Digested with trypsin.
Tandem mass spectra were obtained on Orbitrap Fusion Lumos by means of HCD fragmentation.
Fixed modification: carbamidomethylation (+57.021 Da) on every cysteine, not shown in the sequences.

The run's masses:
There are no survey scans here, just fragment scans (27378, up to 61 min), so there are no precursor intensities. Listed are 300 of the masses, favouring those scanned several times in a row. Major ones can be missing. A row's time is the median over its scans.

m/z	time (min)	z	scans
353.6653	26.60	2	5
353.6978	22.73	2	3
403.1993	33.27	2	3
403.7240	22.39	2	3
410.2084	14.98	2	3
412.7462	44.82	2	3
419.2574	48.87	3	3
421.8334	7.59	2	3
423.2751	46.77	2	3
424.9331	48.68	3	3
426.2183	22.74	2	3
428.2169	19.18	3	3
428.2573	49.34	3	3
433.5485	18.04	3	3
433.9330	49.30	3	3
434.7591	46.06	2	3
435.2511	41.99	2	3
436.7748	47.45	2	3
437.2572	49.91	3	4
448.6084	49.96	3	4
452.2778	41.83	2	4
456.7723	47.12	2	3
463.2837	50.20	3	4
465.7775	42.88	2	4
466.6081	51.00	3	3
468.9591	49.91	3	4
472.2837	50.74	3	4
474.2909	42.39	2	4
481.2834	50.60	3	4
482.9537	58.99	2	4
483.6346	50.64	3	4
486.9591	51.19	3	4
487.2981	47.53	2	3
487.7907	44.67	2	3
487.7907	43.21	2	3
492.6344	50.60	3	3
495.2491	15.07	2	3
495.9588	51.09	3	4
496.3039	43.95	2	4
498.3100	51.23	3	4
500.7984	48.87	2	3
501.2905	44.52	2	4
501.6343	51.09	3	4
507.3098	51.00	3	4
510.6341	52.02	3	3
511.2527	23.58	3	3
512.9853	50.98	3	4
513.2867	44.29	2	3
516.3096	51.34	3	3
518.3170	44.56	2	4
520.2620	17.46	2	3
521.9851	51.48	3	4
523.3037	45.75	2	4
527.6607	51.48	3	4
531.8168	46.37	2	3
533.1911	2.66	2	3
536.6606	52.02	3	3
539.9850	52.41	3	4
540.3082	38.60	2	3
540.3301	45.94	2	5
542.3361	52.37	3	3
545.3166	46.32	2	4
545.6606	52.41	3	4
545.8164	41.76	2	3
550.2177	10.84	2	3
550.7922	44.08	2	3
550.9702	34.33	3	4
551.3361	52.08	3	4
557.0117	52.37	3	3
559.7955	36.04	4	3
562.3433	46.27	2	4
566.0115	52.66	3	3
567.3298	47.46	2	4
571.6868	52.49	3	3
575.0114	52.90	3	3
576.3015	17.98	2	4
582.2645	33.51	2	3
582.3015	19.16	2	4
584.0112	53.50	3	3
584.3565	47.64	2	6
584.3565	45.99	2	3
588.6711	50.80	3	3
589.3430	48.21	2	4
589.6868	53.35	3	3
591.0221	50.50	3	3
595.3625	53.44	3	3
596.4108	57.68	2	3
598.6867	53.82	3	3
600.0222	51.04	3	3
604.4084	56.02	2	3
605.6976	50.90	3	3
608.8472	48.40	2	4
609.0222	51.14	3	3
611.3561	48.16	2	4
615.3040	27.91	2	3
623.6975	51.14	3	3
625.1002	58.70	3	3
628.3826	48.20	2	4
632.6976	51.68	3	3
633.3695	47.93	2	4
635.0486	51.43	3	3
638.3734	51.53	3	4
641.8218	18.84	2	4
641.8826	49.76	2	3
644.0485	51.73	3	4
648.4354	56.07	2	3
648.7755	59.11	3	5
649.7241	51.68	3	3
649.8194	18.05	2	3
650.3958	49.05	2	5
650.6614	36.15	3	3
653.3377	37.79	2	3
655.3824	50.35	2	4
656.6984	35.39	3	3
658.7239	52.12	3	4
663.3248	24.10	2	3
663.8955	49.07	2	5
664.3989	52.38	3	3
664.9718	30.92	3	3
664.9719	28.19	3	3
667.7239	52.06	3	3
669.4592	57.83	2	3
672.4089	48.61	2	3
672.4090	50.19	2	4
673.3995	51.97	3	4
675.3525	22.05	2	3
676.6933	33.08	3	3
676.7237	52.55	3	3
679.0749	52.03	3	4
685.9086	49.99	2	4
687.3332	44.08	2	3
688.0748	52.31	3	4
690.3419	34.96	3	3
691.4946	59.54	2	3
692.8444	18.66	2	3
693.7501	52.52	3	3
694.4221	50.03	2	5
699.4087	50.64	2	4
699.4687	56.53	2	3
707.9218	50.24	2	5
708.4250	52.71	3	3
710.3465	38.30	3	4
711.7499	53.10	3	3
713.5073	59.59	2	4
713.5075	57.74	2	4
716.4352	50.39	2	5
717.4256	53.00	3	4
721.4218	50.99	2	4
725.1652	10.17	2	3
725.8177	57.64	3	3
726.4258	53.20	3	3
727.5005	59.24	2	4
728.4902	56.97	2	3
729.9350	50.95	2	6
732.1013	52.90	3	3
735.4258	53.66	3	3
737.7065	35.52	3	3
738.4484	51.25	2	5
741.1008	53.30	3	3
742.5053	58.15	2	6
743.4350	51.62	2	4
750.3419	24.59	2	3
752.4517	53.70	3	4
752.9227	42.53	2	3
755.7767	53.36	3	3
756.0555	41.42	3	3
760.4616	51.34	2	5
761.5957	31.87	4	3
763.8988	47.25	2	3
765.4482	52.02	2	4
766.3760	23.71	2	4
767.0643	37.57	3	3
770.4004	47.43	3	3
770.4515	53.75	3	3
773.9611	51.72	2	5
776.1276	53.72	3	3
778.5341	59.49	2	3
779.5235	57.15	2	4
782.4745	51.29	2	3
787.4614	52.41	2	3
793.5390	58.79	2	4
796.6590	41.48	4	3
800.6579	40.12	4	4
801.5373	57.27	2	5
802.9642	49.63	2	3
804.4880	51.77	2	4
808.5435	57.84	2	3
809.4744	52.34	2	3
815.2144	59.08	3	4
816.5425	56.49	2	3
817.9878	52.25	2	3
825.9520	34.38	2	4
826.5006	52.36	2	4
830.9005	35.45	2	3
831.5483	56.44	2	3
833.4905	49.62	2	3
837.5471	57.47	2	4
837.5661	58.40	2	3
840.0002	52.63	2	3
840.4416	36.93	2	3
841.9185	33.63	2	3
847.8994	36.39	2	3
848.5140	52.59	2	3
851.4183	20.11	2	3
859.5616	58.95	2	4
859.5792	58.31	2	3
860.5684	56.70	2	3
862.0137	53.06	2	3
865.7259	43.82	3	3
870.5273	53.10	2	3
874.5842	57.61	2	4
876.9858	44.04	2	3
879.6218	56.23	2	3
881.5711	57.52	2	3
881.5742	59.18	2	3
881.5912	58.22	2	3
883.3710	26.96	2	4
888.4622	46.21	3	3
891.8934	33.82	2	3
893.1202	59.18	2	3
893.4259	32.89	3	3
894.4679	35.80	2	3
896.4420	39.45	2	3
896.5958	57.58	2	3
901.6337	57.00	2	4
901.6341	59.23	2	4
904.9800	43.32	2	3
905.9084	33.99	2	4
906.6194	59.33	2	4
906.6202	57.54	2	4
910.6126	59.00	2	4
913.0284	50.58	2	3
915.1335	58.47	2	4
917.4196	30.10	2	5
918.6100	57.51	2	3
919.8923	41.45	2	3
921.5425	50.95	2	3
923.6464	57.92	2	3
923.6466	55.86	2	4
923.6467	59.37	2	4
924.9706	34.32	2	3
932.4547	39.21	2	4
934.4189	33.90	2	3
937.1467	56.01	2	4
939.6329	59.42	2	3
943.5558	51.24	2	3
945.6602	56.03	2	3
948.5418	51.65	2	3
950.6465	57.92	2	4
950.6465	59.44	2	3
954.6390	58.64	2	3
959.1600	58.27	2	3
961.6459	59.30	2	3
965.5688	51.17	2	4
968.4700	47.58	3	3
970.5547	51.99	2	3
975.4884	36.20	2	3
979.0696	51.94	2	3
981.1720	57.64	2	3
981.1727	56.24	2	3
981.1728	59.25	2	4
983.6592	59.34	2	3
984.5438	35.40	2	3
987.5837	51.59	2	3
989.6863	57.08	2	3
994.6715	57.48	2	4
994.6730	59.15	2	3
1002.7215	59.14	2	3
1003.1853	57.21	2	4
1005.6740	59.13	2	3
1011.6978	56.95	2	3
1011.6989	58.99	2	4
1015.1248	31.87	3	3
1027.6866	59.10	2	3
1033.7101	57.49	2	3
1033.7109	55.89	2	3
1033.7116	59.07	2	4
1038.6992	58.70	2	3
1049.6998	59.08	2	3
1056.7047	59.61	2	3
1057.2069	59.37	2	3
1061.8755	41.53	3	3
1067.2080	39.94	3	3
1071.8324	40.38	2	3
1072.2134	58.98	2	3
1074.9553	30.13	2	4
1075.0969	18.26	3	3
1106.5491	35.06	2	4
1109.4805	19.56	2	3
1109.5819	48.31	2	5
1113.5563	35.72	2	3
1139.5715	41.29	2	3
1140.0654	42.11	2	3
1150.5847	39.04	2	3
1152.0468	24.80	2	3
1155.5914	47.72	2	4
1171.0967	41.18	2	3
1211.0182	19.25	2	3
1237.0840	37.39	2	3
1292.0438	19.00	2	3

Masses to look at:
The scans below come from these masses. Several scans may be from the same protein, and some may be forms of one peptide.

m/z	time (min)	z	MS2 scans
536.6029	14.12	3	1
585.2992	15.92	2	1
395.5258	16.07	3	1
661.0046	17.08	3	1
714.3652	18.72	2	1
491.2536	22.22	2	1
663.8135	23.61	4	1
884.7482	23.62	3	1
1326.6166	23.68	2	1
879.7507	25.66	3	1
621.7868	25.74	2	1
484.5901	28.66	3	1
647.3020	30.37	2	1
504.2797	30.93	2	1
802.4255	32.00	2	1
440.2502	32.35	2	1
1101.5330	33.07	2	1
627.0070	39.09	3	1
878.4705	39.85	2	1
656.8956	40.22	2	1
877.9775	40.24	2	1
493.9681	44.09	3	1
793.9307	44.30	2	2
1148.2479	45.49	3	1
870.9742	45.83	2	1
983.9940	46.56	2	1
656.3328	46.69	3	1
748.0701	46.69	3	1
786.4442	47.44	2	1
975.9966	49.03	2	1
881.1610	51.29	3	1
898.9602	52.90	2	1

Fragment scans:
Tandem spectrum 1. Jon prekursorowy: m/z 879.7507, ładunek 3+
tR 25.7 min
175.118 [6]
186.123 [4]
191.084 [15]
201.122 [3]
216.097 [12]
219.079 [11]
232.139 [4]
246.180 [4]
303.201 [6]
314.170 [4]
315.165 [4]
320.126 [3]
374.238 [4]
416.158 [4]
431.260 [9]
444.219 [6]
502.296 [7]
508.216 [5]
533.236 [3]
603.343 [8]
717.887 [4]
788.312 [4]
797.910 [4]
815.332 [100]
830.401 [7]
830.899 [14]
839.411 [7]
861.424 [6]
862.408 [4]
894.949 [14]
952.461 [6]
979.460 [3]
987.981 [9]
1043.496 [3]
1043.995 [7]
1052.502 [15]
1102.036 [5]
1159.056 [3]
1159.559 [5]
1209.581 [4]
Fragment matches:
mz,ion
246.180,y2
303.201,y3
374.238,y4
431.260,y5
502.296,y6
603.343,y7
797.910,y16^2+
894.949,y18^2+
952.461,y19^2+
987.981,y20^2+
1052.502,y21^2+
1102.036,y22^2+
1159.056,y23^2+
1209.581,y24^2+
219.079,b2
320.126,b3
533.236,b5
979.460,y20-NH3^2+
1043.496,y21-H2O^2+
1043.995,y21-NH3^2+
416.158,b4-H2O
191.084,a2
216.097,int TN
315.165,int TNV
1159.559,y23^2+ isotope
Proposed peptide: SMTNVEADGHSGRDQSTFLTAGAGVK selected as M+1, firm

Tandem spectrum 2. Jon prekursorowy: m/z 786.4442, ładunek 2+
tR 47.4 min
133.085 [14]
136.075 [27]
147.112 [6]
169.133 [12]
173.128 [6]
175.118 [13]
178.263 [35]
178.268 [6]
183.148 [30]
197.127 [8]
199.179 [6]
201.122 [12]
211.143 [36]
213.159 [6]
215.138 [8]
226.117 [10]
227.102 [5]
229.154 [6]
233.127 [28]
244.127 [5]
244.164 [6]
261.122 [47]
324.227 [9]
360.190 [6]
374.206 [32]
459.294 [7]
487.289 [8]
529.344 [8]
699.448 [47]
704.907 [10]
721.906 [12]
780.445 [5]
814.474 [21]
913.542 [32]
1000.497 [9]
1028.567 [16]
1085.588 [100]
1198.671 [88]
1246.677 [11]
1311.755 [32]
Fragment matches:
mz,ion
175.118,y1
529.344,y5
699.448,y7
814.474,y8
913.542,y9
1028.567,y10
1085.588,y11
1198.671,y12
1311.755,y13
704.907,y14^2+
261.122,b2
374.206,b3
487.289,b4
233.127,a2
459.294,a4
183.148,int PI-CO
211.143,int PI
324.227,int PII
136.075,immonium Y
Proposed peptide: YPIIGDVDGLGLALR, firm

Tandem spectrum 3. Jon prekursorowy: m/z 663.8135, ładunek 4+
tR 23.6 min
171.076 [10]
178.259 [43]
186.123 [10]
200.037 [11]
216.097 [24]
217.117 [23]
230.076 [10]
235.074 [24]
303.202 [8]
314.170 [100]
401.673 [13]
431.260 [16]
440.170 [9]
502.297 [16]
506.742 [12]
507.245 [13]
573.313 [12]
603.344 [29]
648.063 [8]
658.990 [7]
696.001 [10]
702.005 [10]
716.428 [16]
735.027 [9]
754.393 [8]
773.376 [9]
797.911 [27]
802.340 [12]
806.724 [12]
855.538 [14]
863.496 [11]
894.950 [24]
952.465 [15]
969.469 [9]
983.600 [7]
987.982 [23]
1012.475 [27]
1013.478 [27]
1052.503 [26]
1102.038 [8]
Fragment matches:
mz,ion
303.202,y3
431.260,y5
502.297,y6
603.344,y7
716.428,y8
863.496,y9
754.393,y15^2+
797.911,y16^2+
894.950,y18^2+
952.465,y19^2+
987.982,y20^2+
658.990,y20^3+
1052.503,y21^2+
702.005,y21^3+
1102.038,y22^2+
735.027,y22^3+
806.724,y24^3+
235.074,b2
171.076,b2-CH4SO
216.097,int TN
Proposed peptide: SM(ox)TNVEADGHSGRDQSTFLTAGAGVK, firm

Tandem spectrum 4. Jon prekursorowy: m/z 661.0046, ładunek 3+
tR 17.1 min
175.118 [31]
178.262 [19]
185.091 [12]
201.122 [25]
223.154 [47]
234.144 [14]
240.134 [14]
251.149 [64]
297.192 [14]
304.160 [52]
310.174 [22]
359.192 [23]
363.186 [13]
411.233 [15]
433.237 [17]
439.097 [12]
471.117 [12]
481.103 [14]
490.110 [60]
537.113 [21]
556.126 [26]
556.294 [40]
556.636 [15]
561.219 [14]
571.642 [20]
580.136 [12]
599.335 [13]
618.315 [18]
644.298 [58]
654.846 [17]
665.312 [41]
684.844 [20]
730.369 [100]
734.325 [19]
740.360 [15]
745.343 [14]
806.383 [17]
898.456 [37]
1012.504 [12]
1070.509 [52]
Fragment matches:
mz,ion
363.186,y3
730.369,y7
898.456,y9
1012.504,y10
654.846,y13^2+
Proposed peptide: ASEATNVPAKNPAPAQATDK, good

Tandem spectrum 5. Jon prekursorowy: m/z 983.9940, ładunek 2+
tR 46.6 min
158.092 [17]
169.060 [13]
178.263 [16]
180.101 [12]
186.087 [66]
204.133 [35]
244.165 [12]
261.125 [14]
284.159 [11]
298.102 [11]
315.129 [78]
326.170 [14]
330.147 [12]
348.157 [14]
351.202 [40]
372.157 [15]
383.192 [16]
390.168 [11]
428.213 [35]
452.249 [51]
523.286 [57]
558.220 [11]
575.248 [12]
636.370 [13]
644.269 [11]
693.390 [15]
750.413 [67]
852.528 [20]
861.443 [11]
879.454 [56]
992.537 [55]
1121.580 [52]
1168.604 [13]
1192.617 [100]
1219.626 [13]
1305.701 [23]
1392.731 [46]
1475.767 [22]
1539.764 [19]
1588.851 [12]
Fragment matches:
mz,ion
204.133,y2
351.202,y3
452.249,y4
523.286,y5
636.370,y6
693.390,y7
750.413,y8
879.454,y9
992.537,y10
1121.580,y11
1192.617,y12
1305.701,y13
1392.731,y14
1539.764,y15
186.087,b2
315.129,b3
428.213,b4
575.248,b5
861.443,y9-H2O
1475.767,y15-CH4SO
1588.851,y16-CH4SO
169.060,b2-NH3
298.102,b3-NH3
558.220,b5-NH3
644.269,b6-H2O
158.092,a2
261.125,int LM(ox)
330.147,int LM(ox)S-H2O
348.157,int LM(ox)S
372.157,int ELM(ox)-H2O
390.168,int ELM(ox)
Proposed peptide: NAELM(ox)SLAEIEGGIATFGK, firm

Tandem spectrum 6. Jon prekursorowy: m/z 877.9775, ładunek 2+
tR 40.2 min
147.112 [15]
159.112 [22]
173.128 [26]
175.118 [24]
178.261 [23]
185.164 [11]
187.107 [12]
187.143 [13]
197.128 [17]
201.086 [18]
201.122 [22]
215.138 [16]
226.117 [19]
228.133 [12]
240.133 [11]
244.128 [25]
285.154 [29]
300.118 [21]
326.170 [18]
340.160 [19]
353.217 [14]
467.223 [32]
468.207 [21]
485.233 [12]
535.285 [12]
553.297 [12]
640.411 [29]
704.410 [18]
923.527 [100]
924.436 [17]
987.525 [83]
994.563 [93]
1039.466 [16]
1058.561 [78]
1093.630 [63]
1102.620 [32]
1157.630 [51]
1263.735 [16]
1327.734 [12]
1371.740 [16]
Fragment matches:
mz,ion
175.118,y1
704.410,y6
987.525,y9
1058.561,y10
1157.630,y11
1327.734,y13
201.086,b2
485.233,b5
640.411,y6-CH4SO
923.527,y9-CH4SO
994.563,y10-CH4SO
1093.630,y11-CH4SO
1263.735,y13-CH4SO
467.223,b5-H2O
468.207,b5-NH3
240.133,int APA
285.154,int LNG
Proposed peptide: EALNGLVAPADM(ox)GLIVR, firm

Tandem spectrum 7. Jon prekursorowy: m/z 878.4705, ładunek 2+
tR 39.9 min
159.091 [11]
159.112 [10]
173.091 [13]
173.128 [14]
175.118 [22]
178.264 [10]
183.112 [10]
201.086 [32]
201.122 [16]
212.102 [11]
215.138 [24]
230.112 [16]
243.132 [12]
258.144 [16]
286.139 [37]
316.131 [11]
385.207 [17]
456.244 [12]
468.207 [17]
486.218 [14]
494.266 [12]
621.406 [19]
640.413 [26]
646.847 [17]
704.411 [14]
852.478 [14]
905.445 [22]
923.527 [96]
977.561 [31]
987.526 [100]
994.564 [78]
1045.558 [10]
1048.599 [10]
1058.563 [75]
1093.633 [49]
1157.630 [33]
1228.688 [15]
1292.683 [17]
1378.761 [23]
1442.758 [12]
Relative to scan 6, this peptide measures about 0.99 Da heavier. The peaks in common include that scan's b2, y1, y6, y9, y10 and y11. Moved by the same mass: scan 6's b5 to 486.218.
Fragment matches:
mz,ion
175.118,y1
704.411,y6
987.526,y9
494.266,y9^2+
1058.563,y10
1157.630,y11
1442.758,y14
201.086,b2
486.218,b5
640.413,y6-CH4SO
923.527,y9-CH4SO
994.564,y10-CH4SO
1093.633,y11-CH4SO
1378.761,y14-CH4SO
468.207,b5-H2O
173.091,a2
286.139,int LN(deam)G
385.207,int N(deam)GLV
Proposed peptide: EALN(deam)GLVAPADM(ox)GLIVR, firm

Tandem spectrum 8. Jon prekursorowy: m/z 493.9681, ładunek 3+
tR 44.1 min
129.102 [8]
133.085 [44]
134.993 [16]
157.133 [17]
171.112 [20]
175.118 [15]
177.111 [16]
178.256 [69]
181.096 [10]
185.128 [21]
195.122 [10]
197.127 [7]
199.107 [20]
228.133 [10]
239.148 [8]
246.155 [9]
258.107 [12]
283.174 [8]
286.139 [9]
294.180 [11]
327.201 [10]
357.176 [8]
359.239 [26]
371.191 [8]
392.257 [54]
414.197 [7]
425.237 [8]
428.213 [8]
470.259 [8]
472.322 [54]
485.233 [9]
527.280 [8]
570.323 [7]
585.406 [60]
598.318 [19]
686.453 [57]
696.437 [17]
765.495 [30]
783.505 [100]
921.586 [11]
Fragment matches:
mz,ion
175.118,y1
246.155,y2
359.239,y3
472.322,y4
585.406,y5
686.453,y6
783.505,y7
392.257,y7^2+
185.128,b2
371.191,b4
470.259,b5
598.318,b7
765.495,y7-H2O
921.586,y9-H2O
157.133,a2
570.323,a7
171.112,int VA
181.096,int PT-H2O
197.127,int VP
199.107,int PT
228.133,int VAG
258.107,int AAD
286.139,int ADV
327.201,int VAGV
357.176,int AADV
Proposed peptide: LAADVAGVPTIILAR, firm

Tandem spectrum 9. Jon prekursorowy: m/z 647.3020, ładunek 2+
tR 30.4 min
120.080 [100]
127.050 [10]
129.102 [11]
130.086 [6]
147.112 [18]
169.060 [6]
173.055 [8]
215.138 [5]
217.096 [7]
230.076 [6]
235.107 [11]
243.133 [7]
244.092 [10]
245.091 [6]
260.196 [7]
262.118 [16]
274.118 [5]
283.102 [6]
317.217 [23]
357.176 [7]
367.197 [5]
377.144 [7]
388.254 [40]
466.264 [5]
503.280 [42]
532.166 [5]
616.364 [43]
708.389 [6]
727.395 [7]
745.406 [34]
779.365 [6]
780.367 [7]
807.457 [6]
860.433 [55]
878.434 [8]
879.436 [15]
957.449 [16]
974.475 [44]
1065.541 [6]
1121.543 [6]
Fragment matches:
mz,ion
147.112,y1
260.196,y2
317.217,y3
388.254,y4
503.280,y5
616.364,y6
745.406,y7
860.433,y8
974.475,y9
1121.543,y10
173.055,b2
129.102,y1-H2O
130.086,y1-NH3
727.395,y7-H2O
957.449,y9-NH3
532.166,b5-NH3
215.138,int EI-CO
230.076,int ND
243.133,int EI
244.092,int DAG
262.118,int FN
357.176,int IDAG
377.144,int DFN
120.080,immonium F
Proposed peptide: GDFNDEIDAGLK, firm

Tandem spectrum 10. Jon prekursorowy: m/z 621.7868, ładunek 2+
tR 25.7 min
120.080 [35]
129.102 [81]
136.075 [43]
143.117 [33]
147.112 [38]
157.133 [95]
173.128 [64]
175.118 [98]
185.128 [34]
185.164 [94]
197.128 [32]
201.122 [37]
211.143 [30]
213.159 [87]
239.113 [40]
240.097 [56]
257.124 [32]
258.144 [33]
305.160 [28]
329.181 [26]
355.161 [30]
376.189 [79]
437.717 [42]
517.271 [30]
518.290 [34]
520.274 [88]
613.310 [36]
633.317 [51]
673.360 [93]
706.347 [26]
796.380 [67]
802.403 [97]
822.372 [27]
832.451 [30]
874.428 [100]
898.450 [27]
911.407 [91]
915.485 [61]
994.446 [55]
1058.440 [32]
Fragment matches:
mz,ion
175.118,y1
518.290,y4
633.317,y5
796.380,y6
911.407,y7
1058.440,y8
185.128,b2
994.446,y8-CH4SO
157.133,a2
136.075,immonium Y
Proposed peptide: ALM(ox)DYDETLR, firm

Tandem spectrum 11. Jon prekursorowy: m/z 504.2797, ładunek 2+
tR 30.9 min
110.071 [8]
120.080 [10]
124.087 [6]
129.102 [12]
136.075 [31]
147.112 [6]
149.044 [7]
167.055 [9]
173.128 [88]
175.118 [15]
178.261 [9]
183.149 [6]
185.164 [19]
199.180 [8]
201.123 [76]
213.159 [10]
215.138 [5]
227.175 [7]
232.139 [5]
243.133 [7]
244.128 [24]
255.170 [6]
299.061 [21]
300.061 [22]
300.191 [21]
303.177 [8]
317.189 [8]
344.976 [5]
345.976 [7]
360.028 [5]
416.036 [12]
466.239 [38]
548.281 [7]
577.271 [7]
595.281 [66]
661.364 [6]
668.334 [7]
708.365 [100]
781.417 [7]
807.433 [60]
Fragment matches:
mz,ion
175.118,y1
232.139,y2
303.177,y3
466.239,y4
595.281,y5
708.365,y6
807.433,y7
201.123,b2
300.191,b3
577.271,y5-H2O
173.128,a2
185.164,int LV-CO
213.159,int LV
215.138,int LE-CO
243.133,int LE
136.075,immonium Y
Proposed peptide: SLVLEYAGR, firm

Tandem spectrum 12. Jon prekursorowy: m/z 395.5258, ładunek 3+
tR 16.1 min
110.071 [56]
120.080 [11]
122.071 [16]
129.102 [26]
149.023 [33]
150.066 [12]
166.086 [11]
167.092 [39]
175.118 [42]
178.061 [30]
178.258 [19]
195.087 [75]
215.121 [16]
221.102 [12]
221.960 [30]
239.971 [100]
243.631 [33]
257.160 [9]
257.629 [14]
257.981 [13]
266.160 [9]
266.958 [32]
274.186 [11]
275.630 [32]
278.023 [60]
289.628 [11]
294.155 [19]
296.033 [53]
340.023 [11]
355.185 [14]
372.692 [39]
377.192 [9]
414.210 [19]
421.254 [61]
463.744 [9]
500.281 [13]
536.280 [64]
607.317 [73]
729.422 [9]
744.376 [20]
Fragment matches:
mz,ion
175.118,y1
274.186,y2
421.254,y3
536.280,y4
607.317,y5
744.376,y6
372.692,y6^2+
195.087,b2
294.155,b3
289.628,b5^2+
257.160,y2-NH3
377.192,b4-CH4SO
167.092,a2
266.160,a3
110.071,immonium H
120.080,immonium F
Proposed peptide: GHVM(ox)HADFVR, firm

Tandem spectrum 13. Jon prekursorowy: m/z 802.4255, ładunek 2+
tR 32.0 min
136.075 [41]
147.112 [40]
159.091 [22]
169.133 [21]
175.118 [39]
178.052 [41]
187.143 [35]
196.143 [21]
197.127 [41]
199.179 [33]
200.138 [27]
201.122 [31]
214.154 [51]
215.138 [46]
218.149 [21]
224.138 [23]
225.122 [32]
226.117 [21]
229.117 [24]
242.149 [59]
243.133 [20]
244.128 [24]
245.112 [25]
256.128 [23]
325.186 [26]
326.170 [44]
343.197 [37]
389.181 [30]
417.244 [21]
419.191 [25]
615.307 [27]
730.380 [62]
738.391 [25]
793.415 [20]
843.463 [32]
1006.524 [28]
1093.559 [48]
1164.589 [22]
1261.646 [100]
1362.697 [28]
Fragment matches:
mz,ion
147.112,y1
218.149,y2
417.244,y4
730.380,y8
843.463,y9
1006.524,y10
1093.559,y11
1164.589,y12
1261.646,y13
1362.697,y14
738.391,y15^2+
242.149,b2
343.197,b3
200.138,y2-H2O
201.122,y2-NH3
224.138,b2-H2O
225.122,b2-NH3
325.186,b3-H2O
326.170,b3-NH3
214.154,a2
793.415,precursor-H2O^2+
187.143,int LT-CO
197.127,int LT-H2O
215.138,int LT
256.128,int PAS
419.191,int PASY
136.075,immonium Y
Proposed peptide: QLTPASYIGNAAAQAK, firm

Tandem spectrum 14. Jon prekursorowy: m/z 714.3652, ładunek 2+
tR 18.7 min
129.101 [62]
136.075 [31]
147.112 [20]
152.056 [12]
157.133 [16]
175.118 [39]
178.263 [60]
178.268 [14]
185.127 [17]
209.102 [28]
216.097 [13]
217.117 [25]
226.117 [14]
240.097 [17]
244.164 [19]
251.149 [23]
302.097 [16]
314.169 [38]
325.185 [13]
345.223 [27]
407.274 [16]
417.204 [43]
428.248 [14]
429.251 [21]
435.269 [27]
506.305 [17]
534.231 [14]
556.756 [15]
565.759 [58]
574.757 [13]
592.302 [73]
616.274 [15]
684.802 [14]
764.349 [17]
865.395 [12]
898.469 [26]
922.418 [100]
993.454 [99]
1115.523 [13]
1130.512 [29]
Fragment matches:
mz,ion
175.118,y1
592.302,y6
764.349,y8
865.395,y9
922.418,y10
993.454,y11
1130.512,y12
565.759,y12^2+
185.127,b2
435.269,b4
506.305,b5
556.756,y12-H2O^2+
157.133,a2
407.274,a4
209.102,int HA
216.097,int GTG
251.149,int IH
Proposed peptide: AIIHAGTGN(deam)GSVSSR, firm

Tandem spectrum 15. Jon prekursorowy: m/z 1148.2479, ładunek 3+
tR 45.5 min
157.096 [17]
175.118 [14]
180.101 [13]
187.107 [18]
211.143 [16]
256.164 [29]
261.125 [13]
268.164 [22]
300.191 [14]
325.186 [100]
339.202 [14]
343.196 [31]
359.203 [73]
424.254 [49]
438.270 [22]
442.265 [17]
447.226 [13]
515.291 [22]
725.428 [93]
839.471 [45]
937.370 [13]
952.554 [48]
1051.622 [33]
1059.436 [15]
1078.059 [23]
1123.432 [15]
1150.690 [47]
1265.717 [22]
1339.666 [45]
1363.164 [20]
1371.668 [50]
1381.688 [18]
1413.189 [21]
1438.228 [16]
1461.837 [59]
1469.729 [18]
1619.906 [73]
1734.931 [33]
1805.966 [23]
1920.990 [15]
Fragment matches:
mz,ion
175.118,y1
359.203,y3
515.291,y5
725.428,y7
839.471,y8
952.554,y9
1051.622,y10
1150.690,y11
1265.717,y12
1461.837,y14
1619.906,y16
157.096,b2
256.164,b3
343.196,b4
442.265,b5
325.186,b4-H2O
424.254,b5-H2O
187.107,int VS
211.143,int PL
261.125,int IM(ox)
268.164,int PLG
300.191,int SVI
438.270,int LNPL
447.226,int SVIM(ox)
Proposed peptide: GVVSVIM(ox)PVEDM(ox)PHDANGTPVDVVLNPLGVPSR, good

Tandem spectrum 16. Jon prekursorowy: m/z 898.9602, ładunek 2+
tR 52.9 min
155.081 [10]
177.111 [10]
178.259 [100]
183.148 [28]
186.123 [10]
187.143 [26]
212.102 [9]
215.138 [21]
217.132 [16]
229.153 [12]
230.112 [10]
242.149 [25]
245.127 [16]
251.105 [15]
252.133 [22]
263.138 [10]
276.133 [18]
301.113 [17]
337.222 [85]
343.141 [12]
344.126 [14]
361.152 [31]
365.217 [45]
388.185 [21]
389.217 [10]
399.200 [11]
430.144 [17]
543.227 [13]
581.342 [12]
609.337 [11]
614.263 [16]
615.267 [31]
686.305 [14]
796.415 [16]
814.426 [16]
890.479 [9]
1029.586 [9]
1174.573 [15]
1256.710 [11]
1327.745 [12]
Fragment matches:
mz,ion
251.105,y2
215.138,b2
361.152,y3-H2O
814.426,b8-H2O
1174.573,b11-H2O
187.143,a2
Proposed peptide: TISTQSTIMQTIIQMT, tentative

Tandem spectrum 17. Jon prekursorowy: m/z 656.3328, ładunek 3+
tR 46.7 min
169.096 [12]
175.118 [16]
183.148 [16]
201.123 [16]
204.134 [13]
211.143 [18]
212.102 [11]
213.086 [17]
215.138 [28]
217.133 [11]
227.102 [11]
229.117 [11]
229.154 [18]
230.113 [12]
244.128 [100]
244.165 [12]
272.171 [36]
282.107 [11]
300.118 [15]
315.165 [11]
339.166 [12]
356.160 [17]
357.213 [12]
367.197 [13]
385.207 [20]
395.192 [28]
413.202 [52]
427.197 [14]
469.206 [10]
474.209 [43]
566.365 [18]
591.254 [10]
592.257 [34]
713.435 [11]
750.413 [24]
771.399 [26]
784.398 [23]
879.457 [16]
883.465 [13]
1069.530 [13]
The same neutral mass as scan 5, in a different charge state and at about the same time. Shared peaks include that scan's y2, y8 and y9.
Fragment matches:
mz,ion
204.134,y2
750.413,y8
879.457,y9
367.197,y8-NH3^2+
Proposed peptide: NAELM(ox)SLAEIEGGIATFGK, tentative

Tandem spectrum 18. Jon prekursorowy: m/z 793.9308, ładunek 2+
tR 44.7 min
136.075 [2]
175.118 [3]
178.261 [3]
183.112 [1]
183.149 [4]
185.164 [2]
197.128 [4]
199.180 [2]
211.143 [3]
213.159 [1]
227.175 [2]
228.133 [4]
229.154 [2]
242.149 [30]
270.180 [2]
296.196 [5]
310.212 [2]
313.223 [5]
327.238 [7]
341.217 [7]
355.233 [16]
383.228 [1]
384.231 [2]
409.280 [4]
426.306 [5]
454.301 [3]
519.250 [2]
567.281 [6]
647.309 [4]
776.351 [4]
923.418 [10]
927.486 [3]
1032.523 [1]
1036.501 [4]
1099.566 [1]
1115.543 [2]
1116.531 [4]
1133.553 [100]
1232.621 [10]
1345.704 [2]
Fragment matches:
mz,ion
175.118,y1
519.250,y4
647.309,y5
776.351,y6
923.418,y7
1036.501,y8
1133.553,y9
567.281,y9^2+
1232.621,y10
1345.704,y11
242.149,b3
355.233,b4
454.301,b5
1115.543,y9-H2O
1116.531,y9-NH3
327.238,a4
426.306,a5
183.149,int PL-CO
185.164,int LV-CO
197.128,int VP
199.180,int LL-CO
211.143,int PL
213.159,int LV
227.175,int LL
310.212,int LVP
Proposed peptide: GALLVPLFEQSQER, firm

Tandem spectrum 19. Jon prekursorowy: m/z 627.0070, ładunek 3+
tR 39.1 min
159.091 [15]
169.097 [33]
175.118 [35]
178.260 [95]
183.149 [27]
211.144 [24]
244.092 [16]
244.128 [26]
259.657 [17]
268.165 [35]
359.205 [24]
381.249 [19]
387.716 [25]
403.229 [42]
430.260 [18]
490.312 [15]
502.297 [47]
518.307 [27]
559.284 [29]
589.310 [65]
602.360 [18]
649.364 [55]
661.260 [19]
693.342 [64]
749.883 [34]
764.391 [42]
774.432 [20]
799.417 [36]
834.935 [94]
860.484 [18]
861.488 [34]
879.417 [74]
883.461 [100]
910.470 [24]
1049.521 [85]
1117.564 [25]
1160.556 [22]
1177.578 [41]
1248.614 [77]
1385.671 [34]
Fragment matches:
mz,ion
175.118,y1
403.229,y3
502.297,y4
649.364,y5
764.391,y6
879.417,y7
1049.521,y9
1177.578,y10
1248.614,y11
1385.671,y12
693.342,y12^2+
749.883,y13^2+
799.417,y14^2+
834.935,y15^2+
883.461,y16^2+
589.310,y16^3+
211.144,b2
381.249,b4
1160.556,y10-NH3
183.149,a2
169.097,int PA
268.165,int PAV
518.307,int PAVLH
Proposed peptide: IPAVLHAQGLDDFVVER, firm

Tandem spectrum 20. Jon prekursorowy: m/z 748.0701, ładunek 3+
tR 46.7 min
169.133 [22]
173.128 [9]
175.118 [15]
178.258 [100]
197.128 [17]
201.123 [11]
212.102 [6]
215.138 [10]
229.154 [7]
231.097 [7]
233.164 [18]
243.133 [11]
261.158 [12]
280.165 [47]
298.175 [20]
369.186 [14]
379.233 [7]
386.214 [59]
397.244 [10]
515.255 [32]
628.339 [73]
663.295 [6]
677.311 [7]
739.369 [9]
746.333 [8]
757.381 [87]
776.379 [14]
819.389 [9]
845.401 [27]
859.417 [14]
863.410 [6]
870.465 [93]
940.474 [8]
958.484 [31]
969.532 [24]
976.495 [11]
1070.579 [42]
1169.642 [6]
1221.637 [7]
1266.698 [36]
Fragment matches:
mz,ion
175.118,y1
386.214,y3
515.255,y4
628.339,y5
757.381,y6
870.465,y7
969.532,y8
1070.579,y9
1169.642,y10
1266.698,y11
261.158,b2
677.311,b6
776.379,b7
863.410,b8
976.495,b9
369.186,y3-NH3
739.369,y6-H2O
845.401,b8-H2O
958.484,b9-H2O
233.164,a2
169.133,int PV-CO
173.128,int SI-CO
197.128,int PV
201.123,int SI
212.102,int PN
215.138,int IE-CO
231.097,int TE
243.133,int IE
280.165,int SIP-H2O
298.175,int SIP
397.244,int VSIP
Proposed peptide: IFTEEGVSIPVTVIEIEPNR, firm

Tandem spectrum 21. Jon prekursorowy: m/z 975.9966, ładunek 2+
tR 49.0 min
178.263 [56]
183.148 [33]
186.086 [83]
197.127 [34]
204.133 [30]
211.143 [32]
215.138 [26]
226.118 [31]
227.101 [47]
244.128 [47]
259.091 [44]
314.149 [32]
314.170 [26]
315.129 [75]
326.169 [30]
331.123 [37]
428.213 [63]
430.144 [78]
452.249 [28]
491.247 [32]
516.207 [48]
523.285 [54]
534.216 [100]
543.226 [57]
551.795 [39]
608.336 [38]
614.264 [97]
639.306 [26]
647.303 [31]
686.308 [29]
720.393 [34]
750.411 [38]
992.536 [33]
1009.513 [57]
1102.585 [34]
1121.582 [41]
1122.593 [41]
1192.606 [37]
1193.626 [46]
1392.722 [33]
Relative to scan 5, the neutral mass is about 15.99 Da lighter. The peaks in common include scan 5's y2, y4, y5, y8, y10, y11, y12 and y14.
Fragment matches:
mz,ion
204.133,y2
452.249,y4
523.285,y5
750.411,y8
992.536,y10
1121.582,y11
1192.606,y12
1392.722,y14
186.086,b2
315.129,b3
428.213,b4
314.170,int AEL
1122.593,y11 isotope
Proposed peptide: NAELMSLAEIEGGIATFGK, firm

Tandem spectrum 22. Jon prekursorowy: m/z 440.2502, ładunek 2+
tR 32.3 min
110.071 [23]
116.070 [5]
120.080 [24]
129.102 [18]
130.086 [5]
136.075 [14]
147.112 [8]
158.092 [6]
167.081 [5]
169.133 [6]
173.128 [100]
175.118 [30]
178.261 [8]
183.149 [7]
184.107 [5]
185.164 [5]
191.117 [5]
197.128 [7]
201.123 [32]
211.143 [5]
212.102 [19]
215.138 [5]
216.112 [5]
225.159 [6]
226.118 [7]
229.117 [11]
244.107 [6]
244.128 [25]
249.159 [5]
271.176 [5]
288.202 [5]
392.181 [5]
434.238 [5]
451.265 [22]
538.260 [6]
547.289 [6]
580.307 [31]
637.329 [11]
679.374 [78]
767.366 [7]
Fragment matches:
mz,ion
175.118,y1
288.202,y2
451.265,y3
580.307,y4
679.374,y5
201.123,b2
158.092,y1-NH3
271.176,y2-NH3
434.238,y3-NH3
173.128,a2
229.117,int VE
392.181,int VEY
136.075,immonium Y
Proposed peptide: SIVEYLR, firm

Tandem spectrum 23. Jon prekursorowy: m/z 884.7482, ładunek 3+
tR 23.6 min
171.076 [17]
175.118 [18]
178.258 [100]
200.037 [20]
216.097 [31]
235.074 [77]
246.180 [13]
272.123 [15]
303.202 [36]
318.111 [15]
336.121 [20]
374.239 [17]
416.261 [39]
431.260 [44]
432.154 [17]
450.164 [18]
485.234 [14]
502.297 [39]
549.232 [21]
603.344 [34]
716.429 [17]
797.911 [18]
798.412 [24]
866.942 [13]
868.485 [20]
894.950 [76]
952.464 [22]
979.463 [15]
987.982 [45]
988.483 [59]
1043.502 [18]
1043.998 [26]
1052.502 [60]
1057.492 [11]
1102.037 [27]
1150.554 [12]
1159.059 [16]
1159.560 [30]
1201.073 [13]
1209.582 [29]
The same neutral mass as scan 3, at another charge and at about the same time. The peaks in common include that scan's y7, y8, y16^2+, y18^2+, y19^2+, y20^2+, y21^2+ and y22^2+.
Fragment matches:
mz,ion
246.180,y2
303.202,y3
374.239,y4
431.260,y5
502.297,y6
603.344,y7
716.429,y8
797.911,y16^2+
894.950,y18^2+
952.464,y19^2+
987.982,y20^2+
1052.502,y21^2+
1102.037,y22^2+
1159.059,y23^2+
1209.582,y24^2+
235.074,b2
336.121,b3
450.164,b4
549.232,b5
979.463,y20-NH3^2+
1043.502,y21-H2O^2+
1043.998,y21-NH3^2+
1150.554,y23-NH3^2+
1201.073,y24-NH3^2+
171.076,b2-CH4SO
272.123,b3-CH4SO
318.111,b3-H2O
432.154,b4-H2O
485.234,b5-CH4SO
216.097,int TN
798.412,y16^2+ isotope
988.483,y20^2+ isotope
1159.560,y23^2+ isotope
Proposed peptide: SM(ox)TNVEADGHSGRDQSTFLTAGAGVK, firm

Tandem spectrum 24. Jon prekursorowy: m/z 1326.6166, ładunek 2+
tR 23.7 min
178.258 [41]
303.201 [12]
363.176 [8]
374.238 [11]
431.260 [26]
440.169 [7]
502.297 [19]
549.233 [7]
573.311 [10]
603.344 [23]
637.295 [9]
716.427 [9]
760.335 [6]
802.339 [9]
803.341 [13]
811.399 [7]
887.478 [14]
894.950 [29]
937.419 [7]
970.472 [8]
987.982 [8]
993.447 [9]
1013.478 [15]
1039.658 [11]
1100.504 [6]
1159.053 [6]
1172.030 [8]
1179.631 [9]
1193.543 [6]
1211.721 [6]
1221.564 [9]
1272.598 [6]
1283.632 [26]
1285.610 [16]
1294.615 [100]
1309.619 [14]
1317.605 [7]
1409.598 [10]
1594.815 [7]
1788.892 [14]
The same neutral mass as scan 23, in a different charge state and at about the same time. The peaks in common include scan 23's y4, y5, y6, y7, y8, y18^2+, y20^2+ and y23^2+.
Fragment matches:
mz,ion
303.201,y3
374.238,y4
431.260,y5
502.297,y6
603.344,y7
716.427,y8
1179.631,y12
1594.815,y16
1788.892,y18
894.950,y18^2+
987.982,y20^2+
1159.053,y23^2+
549.233,b5
1409.598,b14-CH4SO
1294.615,precursor-CH4SO^2+
1317.605,precursor-H2O^2+
Proposed peptide: SM(ox)TNVEADGHSGRDQSTFLTAGAGVK, good

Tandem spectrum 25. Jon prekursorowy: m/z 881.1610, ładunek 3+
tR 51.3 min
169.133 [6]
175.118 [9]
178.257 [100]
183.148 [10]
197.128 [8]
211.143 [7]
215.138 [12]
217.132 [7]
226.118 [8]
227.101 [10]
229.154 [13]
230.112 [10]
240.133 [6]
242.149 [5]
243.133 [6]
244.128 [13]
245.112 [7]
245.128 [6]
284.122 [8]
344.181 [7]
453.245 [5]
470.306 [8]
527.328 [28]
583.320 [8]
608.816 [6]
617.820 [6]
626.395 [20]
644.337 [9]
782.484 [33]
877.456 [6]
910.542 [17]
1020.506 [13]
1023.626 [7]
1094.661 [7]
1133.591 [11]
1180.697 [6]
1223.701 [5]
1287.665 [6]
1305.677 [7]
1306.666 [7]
Fragment matches:
mz,ion
175.118,y1
470.306,y4
527.328,y5
626.395,y6
782.484,y8
910.542,y9
1023.626,y10
1094.661,y11
1223.701,y12
1020.506,b9
1133.591,b10
617.820,b11^2+
1305.677,b12
608.816,b11-H2O^2+
1287.665,b12-H2O
644.337,b12-H2O^2+
169.133,int PV-CO
197.128,int PV
215.138,int IT
242.149,int LQ
243.133,int LE
Proposed peptide: VLEQHINDAITALEALQGVVGPVVR, firm

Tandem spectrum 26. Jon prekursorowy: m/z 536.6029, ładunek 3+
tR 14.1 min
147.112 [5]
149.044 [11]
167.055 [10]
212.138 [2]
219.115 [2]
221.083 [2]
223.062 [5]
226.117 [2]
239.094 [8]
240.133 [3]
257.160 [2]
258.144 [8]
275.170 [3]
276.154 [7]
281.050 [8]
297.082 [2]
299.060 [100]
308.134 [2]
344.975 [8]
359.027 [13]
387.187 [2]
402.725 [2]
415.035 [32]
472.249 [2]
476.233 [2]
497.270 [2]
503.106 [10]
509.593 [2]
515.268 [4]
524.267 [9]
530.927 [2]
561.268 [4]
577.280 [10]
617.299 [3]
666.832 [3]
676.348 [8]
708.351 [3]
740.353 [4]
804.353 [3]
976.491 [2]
Fragment matches:
mz,ion
147.112,y1
276.154,y2
476.233,y4
577.280,y5
676.348,y6
402.725,y7^2+
976.491,y9
524.267,y10^2+
617.299,y12^2+
740.353,y14^2+
561.268,b5
804.353,b8
258.144,y2-H2O
387.187,y3-H2O
515.268,y10-H2O^2+
708.351,y14-CH4SO^2+
212.138,b2-CH4SO
497.270,b5-CH4SO
530.927,precursor-NH3^3+
Proposed peptide: KM(ox)VADAGDKVTAEEK, firm

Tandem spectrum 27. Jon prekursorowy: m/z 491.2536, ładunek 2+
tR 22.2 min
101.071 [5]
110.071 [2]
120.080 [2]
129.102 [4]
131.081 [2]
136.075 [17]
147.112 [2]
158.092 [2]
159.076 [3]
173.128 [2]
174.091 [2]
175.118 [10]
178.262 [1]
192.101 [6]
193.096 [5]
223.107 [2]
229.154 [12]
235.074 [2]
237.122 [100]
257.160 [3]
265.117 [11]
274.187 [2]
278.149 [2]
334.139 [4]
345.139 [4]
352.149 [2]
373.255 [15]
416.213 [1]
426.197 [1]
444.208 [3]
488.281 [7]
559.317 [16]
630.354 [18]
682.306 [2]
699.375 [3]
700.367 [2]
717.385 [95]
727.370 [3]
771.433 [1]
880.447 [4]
Fragment matches:
mz,ion
175.118,y1
274.187,y2
373.255,y3
488.281,y4
559.317,y5
630.354,y6
717.385,y7
880.447,y8
265.117,b2
352.149,b3
158.092,y1-NH3
257.160,y2-NH3
699.375,y7-H2O
700.367,y7-NH3
334.139,b3-H2O
237.122,a2
131.081,int SA-CO
159.076,int SA
345.139,int SAAD
136.075,immonium Y
Proposed peptide: TYSAADVVR, firm

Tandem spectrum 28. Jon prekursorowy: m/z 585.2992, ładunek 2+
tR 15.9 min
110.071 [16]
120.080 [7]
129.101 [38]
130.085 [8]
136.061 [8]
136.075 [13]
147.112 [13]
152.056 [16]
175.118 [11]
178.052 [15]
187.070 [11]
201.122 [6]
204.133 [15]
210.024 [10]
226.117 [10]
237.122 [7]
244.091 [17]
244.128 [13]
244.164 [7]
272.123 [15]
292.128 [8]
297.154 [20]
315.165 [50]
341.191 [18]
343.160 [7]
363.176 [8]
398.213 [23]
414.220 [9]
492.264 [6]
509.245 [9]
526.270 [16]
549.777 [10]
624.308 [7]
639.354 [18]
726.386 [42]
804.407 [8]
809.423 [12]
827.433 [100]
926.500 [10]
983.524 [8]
Fragment matches:
mz,ion
147.112,y1
204.133,y2
341.191,y3
398.213,y4
526.270,y5
639.354,y6
726.386,y7
827.433,y8
414.220,y8^2+
926.500,y9
983.524,y10
492.264,y10^2+
549.777,y11^2+
187.070,b2
244.091,b3
343.160,b4
129.101,y1-H2O
130.085,y1-NH3
509.245,y5-NH3
809.423,y8-H2O
315.165,a4
201.122,int VT
272.123,int N(deam)GV
110.071,immonium H
Proposed peptide: AN(deam)GVTSIQGHGK, firm

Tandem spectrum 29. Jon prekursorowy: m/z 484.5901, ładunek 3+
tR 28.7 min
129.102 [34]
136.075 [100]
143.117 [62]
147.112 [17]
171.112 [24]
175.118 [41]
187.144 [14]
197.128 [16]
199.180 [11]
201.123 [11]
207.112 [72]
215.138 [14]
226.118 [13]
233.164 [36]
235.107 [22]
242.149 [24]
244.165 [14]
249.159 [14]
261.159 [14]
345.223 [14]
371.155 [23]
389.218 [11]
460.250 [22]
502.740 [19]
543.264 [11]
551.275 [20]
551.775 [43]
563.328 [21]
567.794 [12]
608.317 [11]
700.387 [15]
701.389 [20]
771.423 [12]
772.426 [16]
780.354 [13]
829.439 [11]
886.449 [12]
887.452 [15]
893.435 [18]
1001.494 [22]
Fragment matches:
mz,ion
147.112,y1
780.354,y6
893.435,y7
567.794,y9^2+
171.112,b2
129.102,y1-H2O
829.439,y7-CH4SO
502.740,y8-NH3^2+
143.117,a2
Proposed peptide: AVFLQLNEDKM(ox)K, good

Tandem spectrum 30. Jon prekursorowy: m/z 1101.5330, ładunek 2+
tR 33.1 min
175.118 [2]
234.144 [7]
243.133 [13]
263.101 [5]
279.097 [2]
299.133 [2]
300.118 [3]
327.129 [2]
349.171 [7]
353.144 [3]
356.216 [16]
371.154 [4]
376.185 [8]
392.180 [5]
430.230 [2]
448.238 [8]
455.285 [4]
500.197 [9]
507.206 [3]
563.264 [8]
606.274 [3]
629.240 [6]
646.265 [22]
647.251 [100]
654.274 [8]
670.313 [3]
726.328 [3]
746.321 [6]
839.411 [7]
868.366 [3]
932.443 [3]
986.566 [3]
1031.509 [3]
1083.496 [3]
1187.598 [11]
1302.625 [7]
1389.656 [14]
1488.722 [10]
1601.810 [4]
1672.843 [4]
Fragment matches:
mz,ion
175.118,y1
670.313,y6
932.443,y8
1031.509,y9
1187.598,y11
1302.625,y12
1389.656,y13
1488.722,y14
1601.810,y15
1672.843,y16
Proposed peptide: GQESQAIVSDGVVYVTGSYSR, firm

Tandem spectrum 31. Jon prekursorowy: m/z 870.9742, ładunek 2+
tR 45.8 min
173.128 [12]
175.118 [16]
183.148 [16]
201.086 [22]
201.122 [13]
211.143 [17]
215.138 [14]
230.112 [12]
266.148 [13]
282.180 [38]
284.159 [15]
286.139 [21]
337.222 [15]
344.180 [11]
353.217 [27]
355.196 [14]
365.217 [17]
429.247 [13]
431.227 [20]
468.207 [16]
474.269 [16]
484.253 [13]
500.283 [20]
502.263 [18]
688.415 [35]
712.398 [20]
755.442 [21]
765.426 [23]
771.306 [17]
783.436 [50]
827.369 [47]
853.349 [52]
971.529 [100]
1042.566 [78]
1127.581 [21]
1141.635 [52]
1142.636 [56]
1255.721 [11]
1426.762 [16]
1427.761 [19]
Fragment matches:
mz,ion
175.118,y1
688.415,y6
971.529,y9
1042.566,y10
1141.635,y11
1426.762,y14
201.086,b2
468.207,b5-H2O
286.139,int LN(deam)G
1142.636,y11 isotope
1427.761,y14 isotope
Proposed peptide: EALN(deam)GLVAPADMGLIVR selected as M+1, good

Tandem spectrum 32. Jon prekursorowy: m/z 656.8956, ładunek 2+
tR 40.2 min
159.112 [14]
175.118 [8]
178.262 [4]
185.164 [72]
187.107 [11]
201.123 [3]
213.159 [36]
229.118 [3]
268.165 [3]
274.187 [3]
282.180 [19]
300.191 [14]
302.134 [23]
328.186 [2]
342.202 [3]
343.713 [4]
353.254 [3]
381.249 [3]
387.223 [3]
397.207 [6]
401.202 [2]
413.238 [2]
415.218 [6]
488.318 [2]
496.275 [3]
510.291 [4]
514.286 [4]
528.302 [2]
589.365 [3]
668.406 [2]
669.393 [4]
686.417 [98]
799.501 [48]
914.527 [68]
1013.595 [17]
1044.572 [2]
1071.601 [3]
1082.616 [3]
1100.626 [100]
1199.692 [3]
Fragment matches:
mz,ion
175.118,y1
274.187,y2
488.318,y4
589.365,y5
686.417,y6
343.713,y6^2+
799.501,y7
914.527,y8
1013.595,y9
1100.626,y10
1199.692,y11
213.159,b2
300.191,b3
514.286,b5
668.406,y6-H2O
669.393,y6-NH3
1082.616,y10-H2O
282.180,b3-H2O
381.249,b4-H2O
496.275,b5-H2O
185.164,a2
159.112,int VS-CO
187.107,int VS
201.123,int DL-CO
229.118,int DL
302.134,int SVD
328.186,int VDL
401.202,int VSVD
413.238,int LPTT
415.218,int SVDL
Proposed peptide: LVSVDLPTTIVR, firm

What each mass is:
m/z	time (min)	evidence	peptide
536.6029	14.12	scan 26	KM(ox)VADAGDKVTAEEK
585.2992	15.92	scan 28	AN(deam)GVTSIQGHGK
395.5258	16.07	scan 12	GHVM(ox)HADFVR
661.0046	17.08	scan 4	ASEATNVPAKNPAPAQATDK
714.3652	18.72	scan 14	AIIHAGTGN(deam)GSVSSR
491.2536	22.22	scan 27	TYSAADVVR
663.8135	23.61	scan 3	SM(ox)TNVEADGHSGRDQSTFLTAGAGVK
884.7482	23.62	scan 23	SM(ox)TNVEADGHSGRDQSTFLTAGAGVK
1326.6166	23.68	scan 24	SM(ox)TNVEADGHSGRDQSTFLTAGAGVK
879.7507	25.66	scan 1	SMTNVEADGHSGRDQSTFLTAGAGVK selected as M+1
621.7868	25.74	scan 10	ALM(ox)DYDETLR
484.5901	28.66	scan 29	AVFLQLNEDKM(ox)K
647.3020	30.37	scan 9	GDFNDEIDAGLK
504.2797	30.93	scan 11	SLVLEYAGR
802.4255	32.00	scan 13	QLTPASYIGNAAAQAK
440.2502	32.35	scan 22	SIVEYLR
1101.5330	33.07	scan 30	GQESQAIVSDGVVYVTGSYSR
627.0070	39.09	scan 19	IPAVLHAQGLDDFVVER
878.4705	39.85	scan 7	EALN(deam)GLVAPADM(ox)GLIVR
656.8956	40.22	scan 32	LVSVDLPTTIVR
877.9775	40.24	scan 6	EALNGLVAPADM(ox)GLIVR
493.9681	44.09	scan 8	LAADVAGVPTIILAR
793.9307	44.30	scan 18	GALLVPLFEQSQER
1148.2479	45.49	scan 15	GVVSVIM(ox)PVEDM(ox)PHDANGTPVDVVLNPLGVPSR
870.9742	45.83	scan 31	EALN(deam)GLVAPADMGLIVR selected as M+1
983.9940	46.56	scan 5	NAELM(ox)SLAEIEGGIATFGK
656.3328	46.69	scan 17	NAELM(ox)SLAEIEGGIATFGK (uncertain)
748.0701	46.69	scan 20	IFTEEGVSIPVTVIEIEPNR
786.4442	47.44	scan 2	YPIIGDVDGLGLALR
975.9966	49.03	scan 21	NAELMSLAEIEGGIATFGK
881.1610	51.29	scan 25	VLEQHINDAITALEALQGVVGPVVR
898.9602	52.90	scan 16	TISTQSTIMQTIIQMT (uncertain)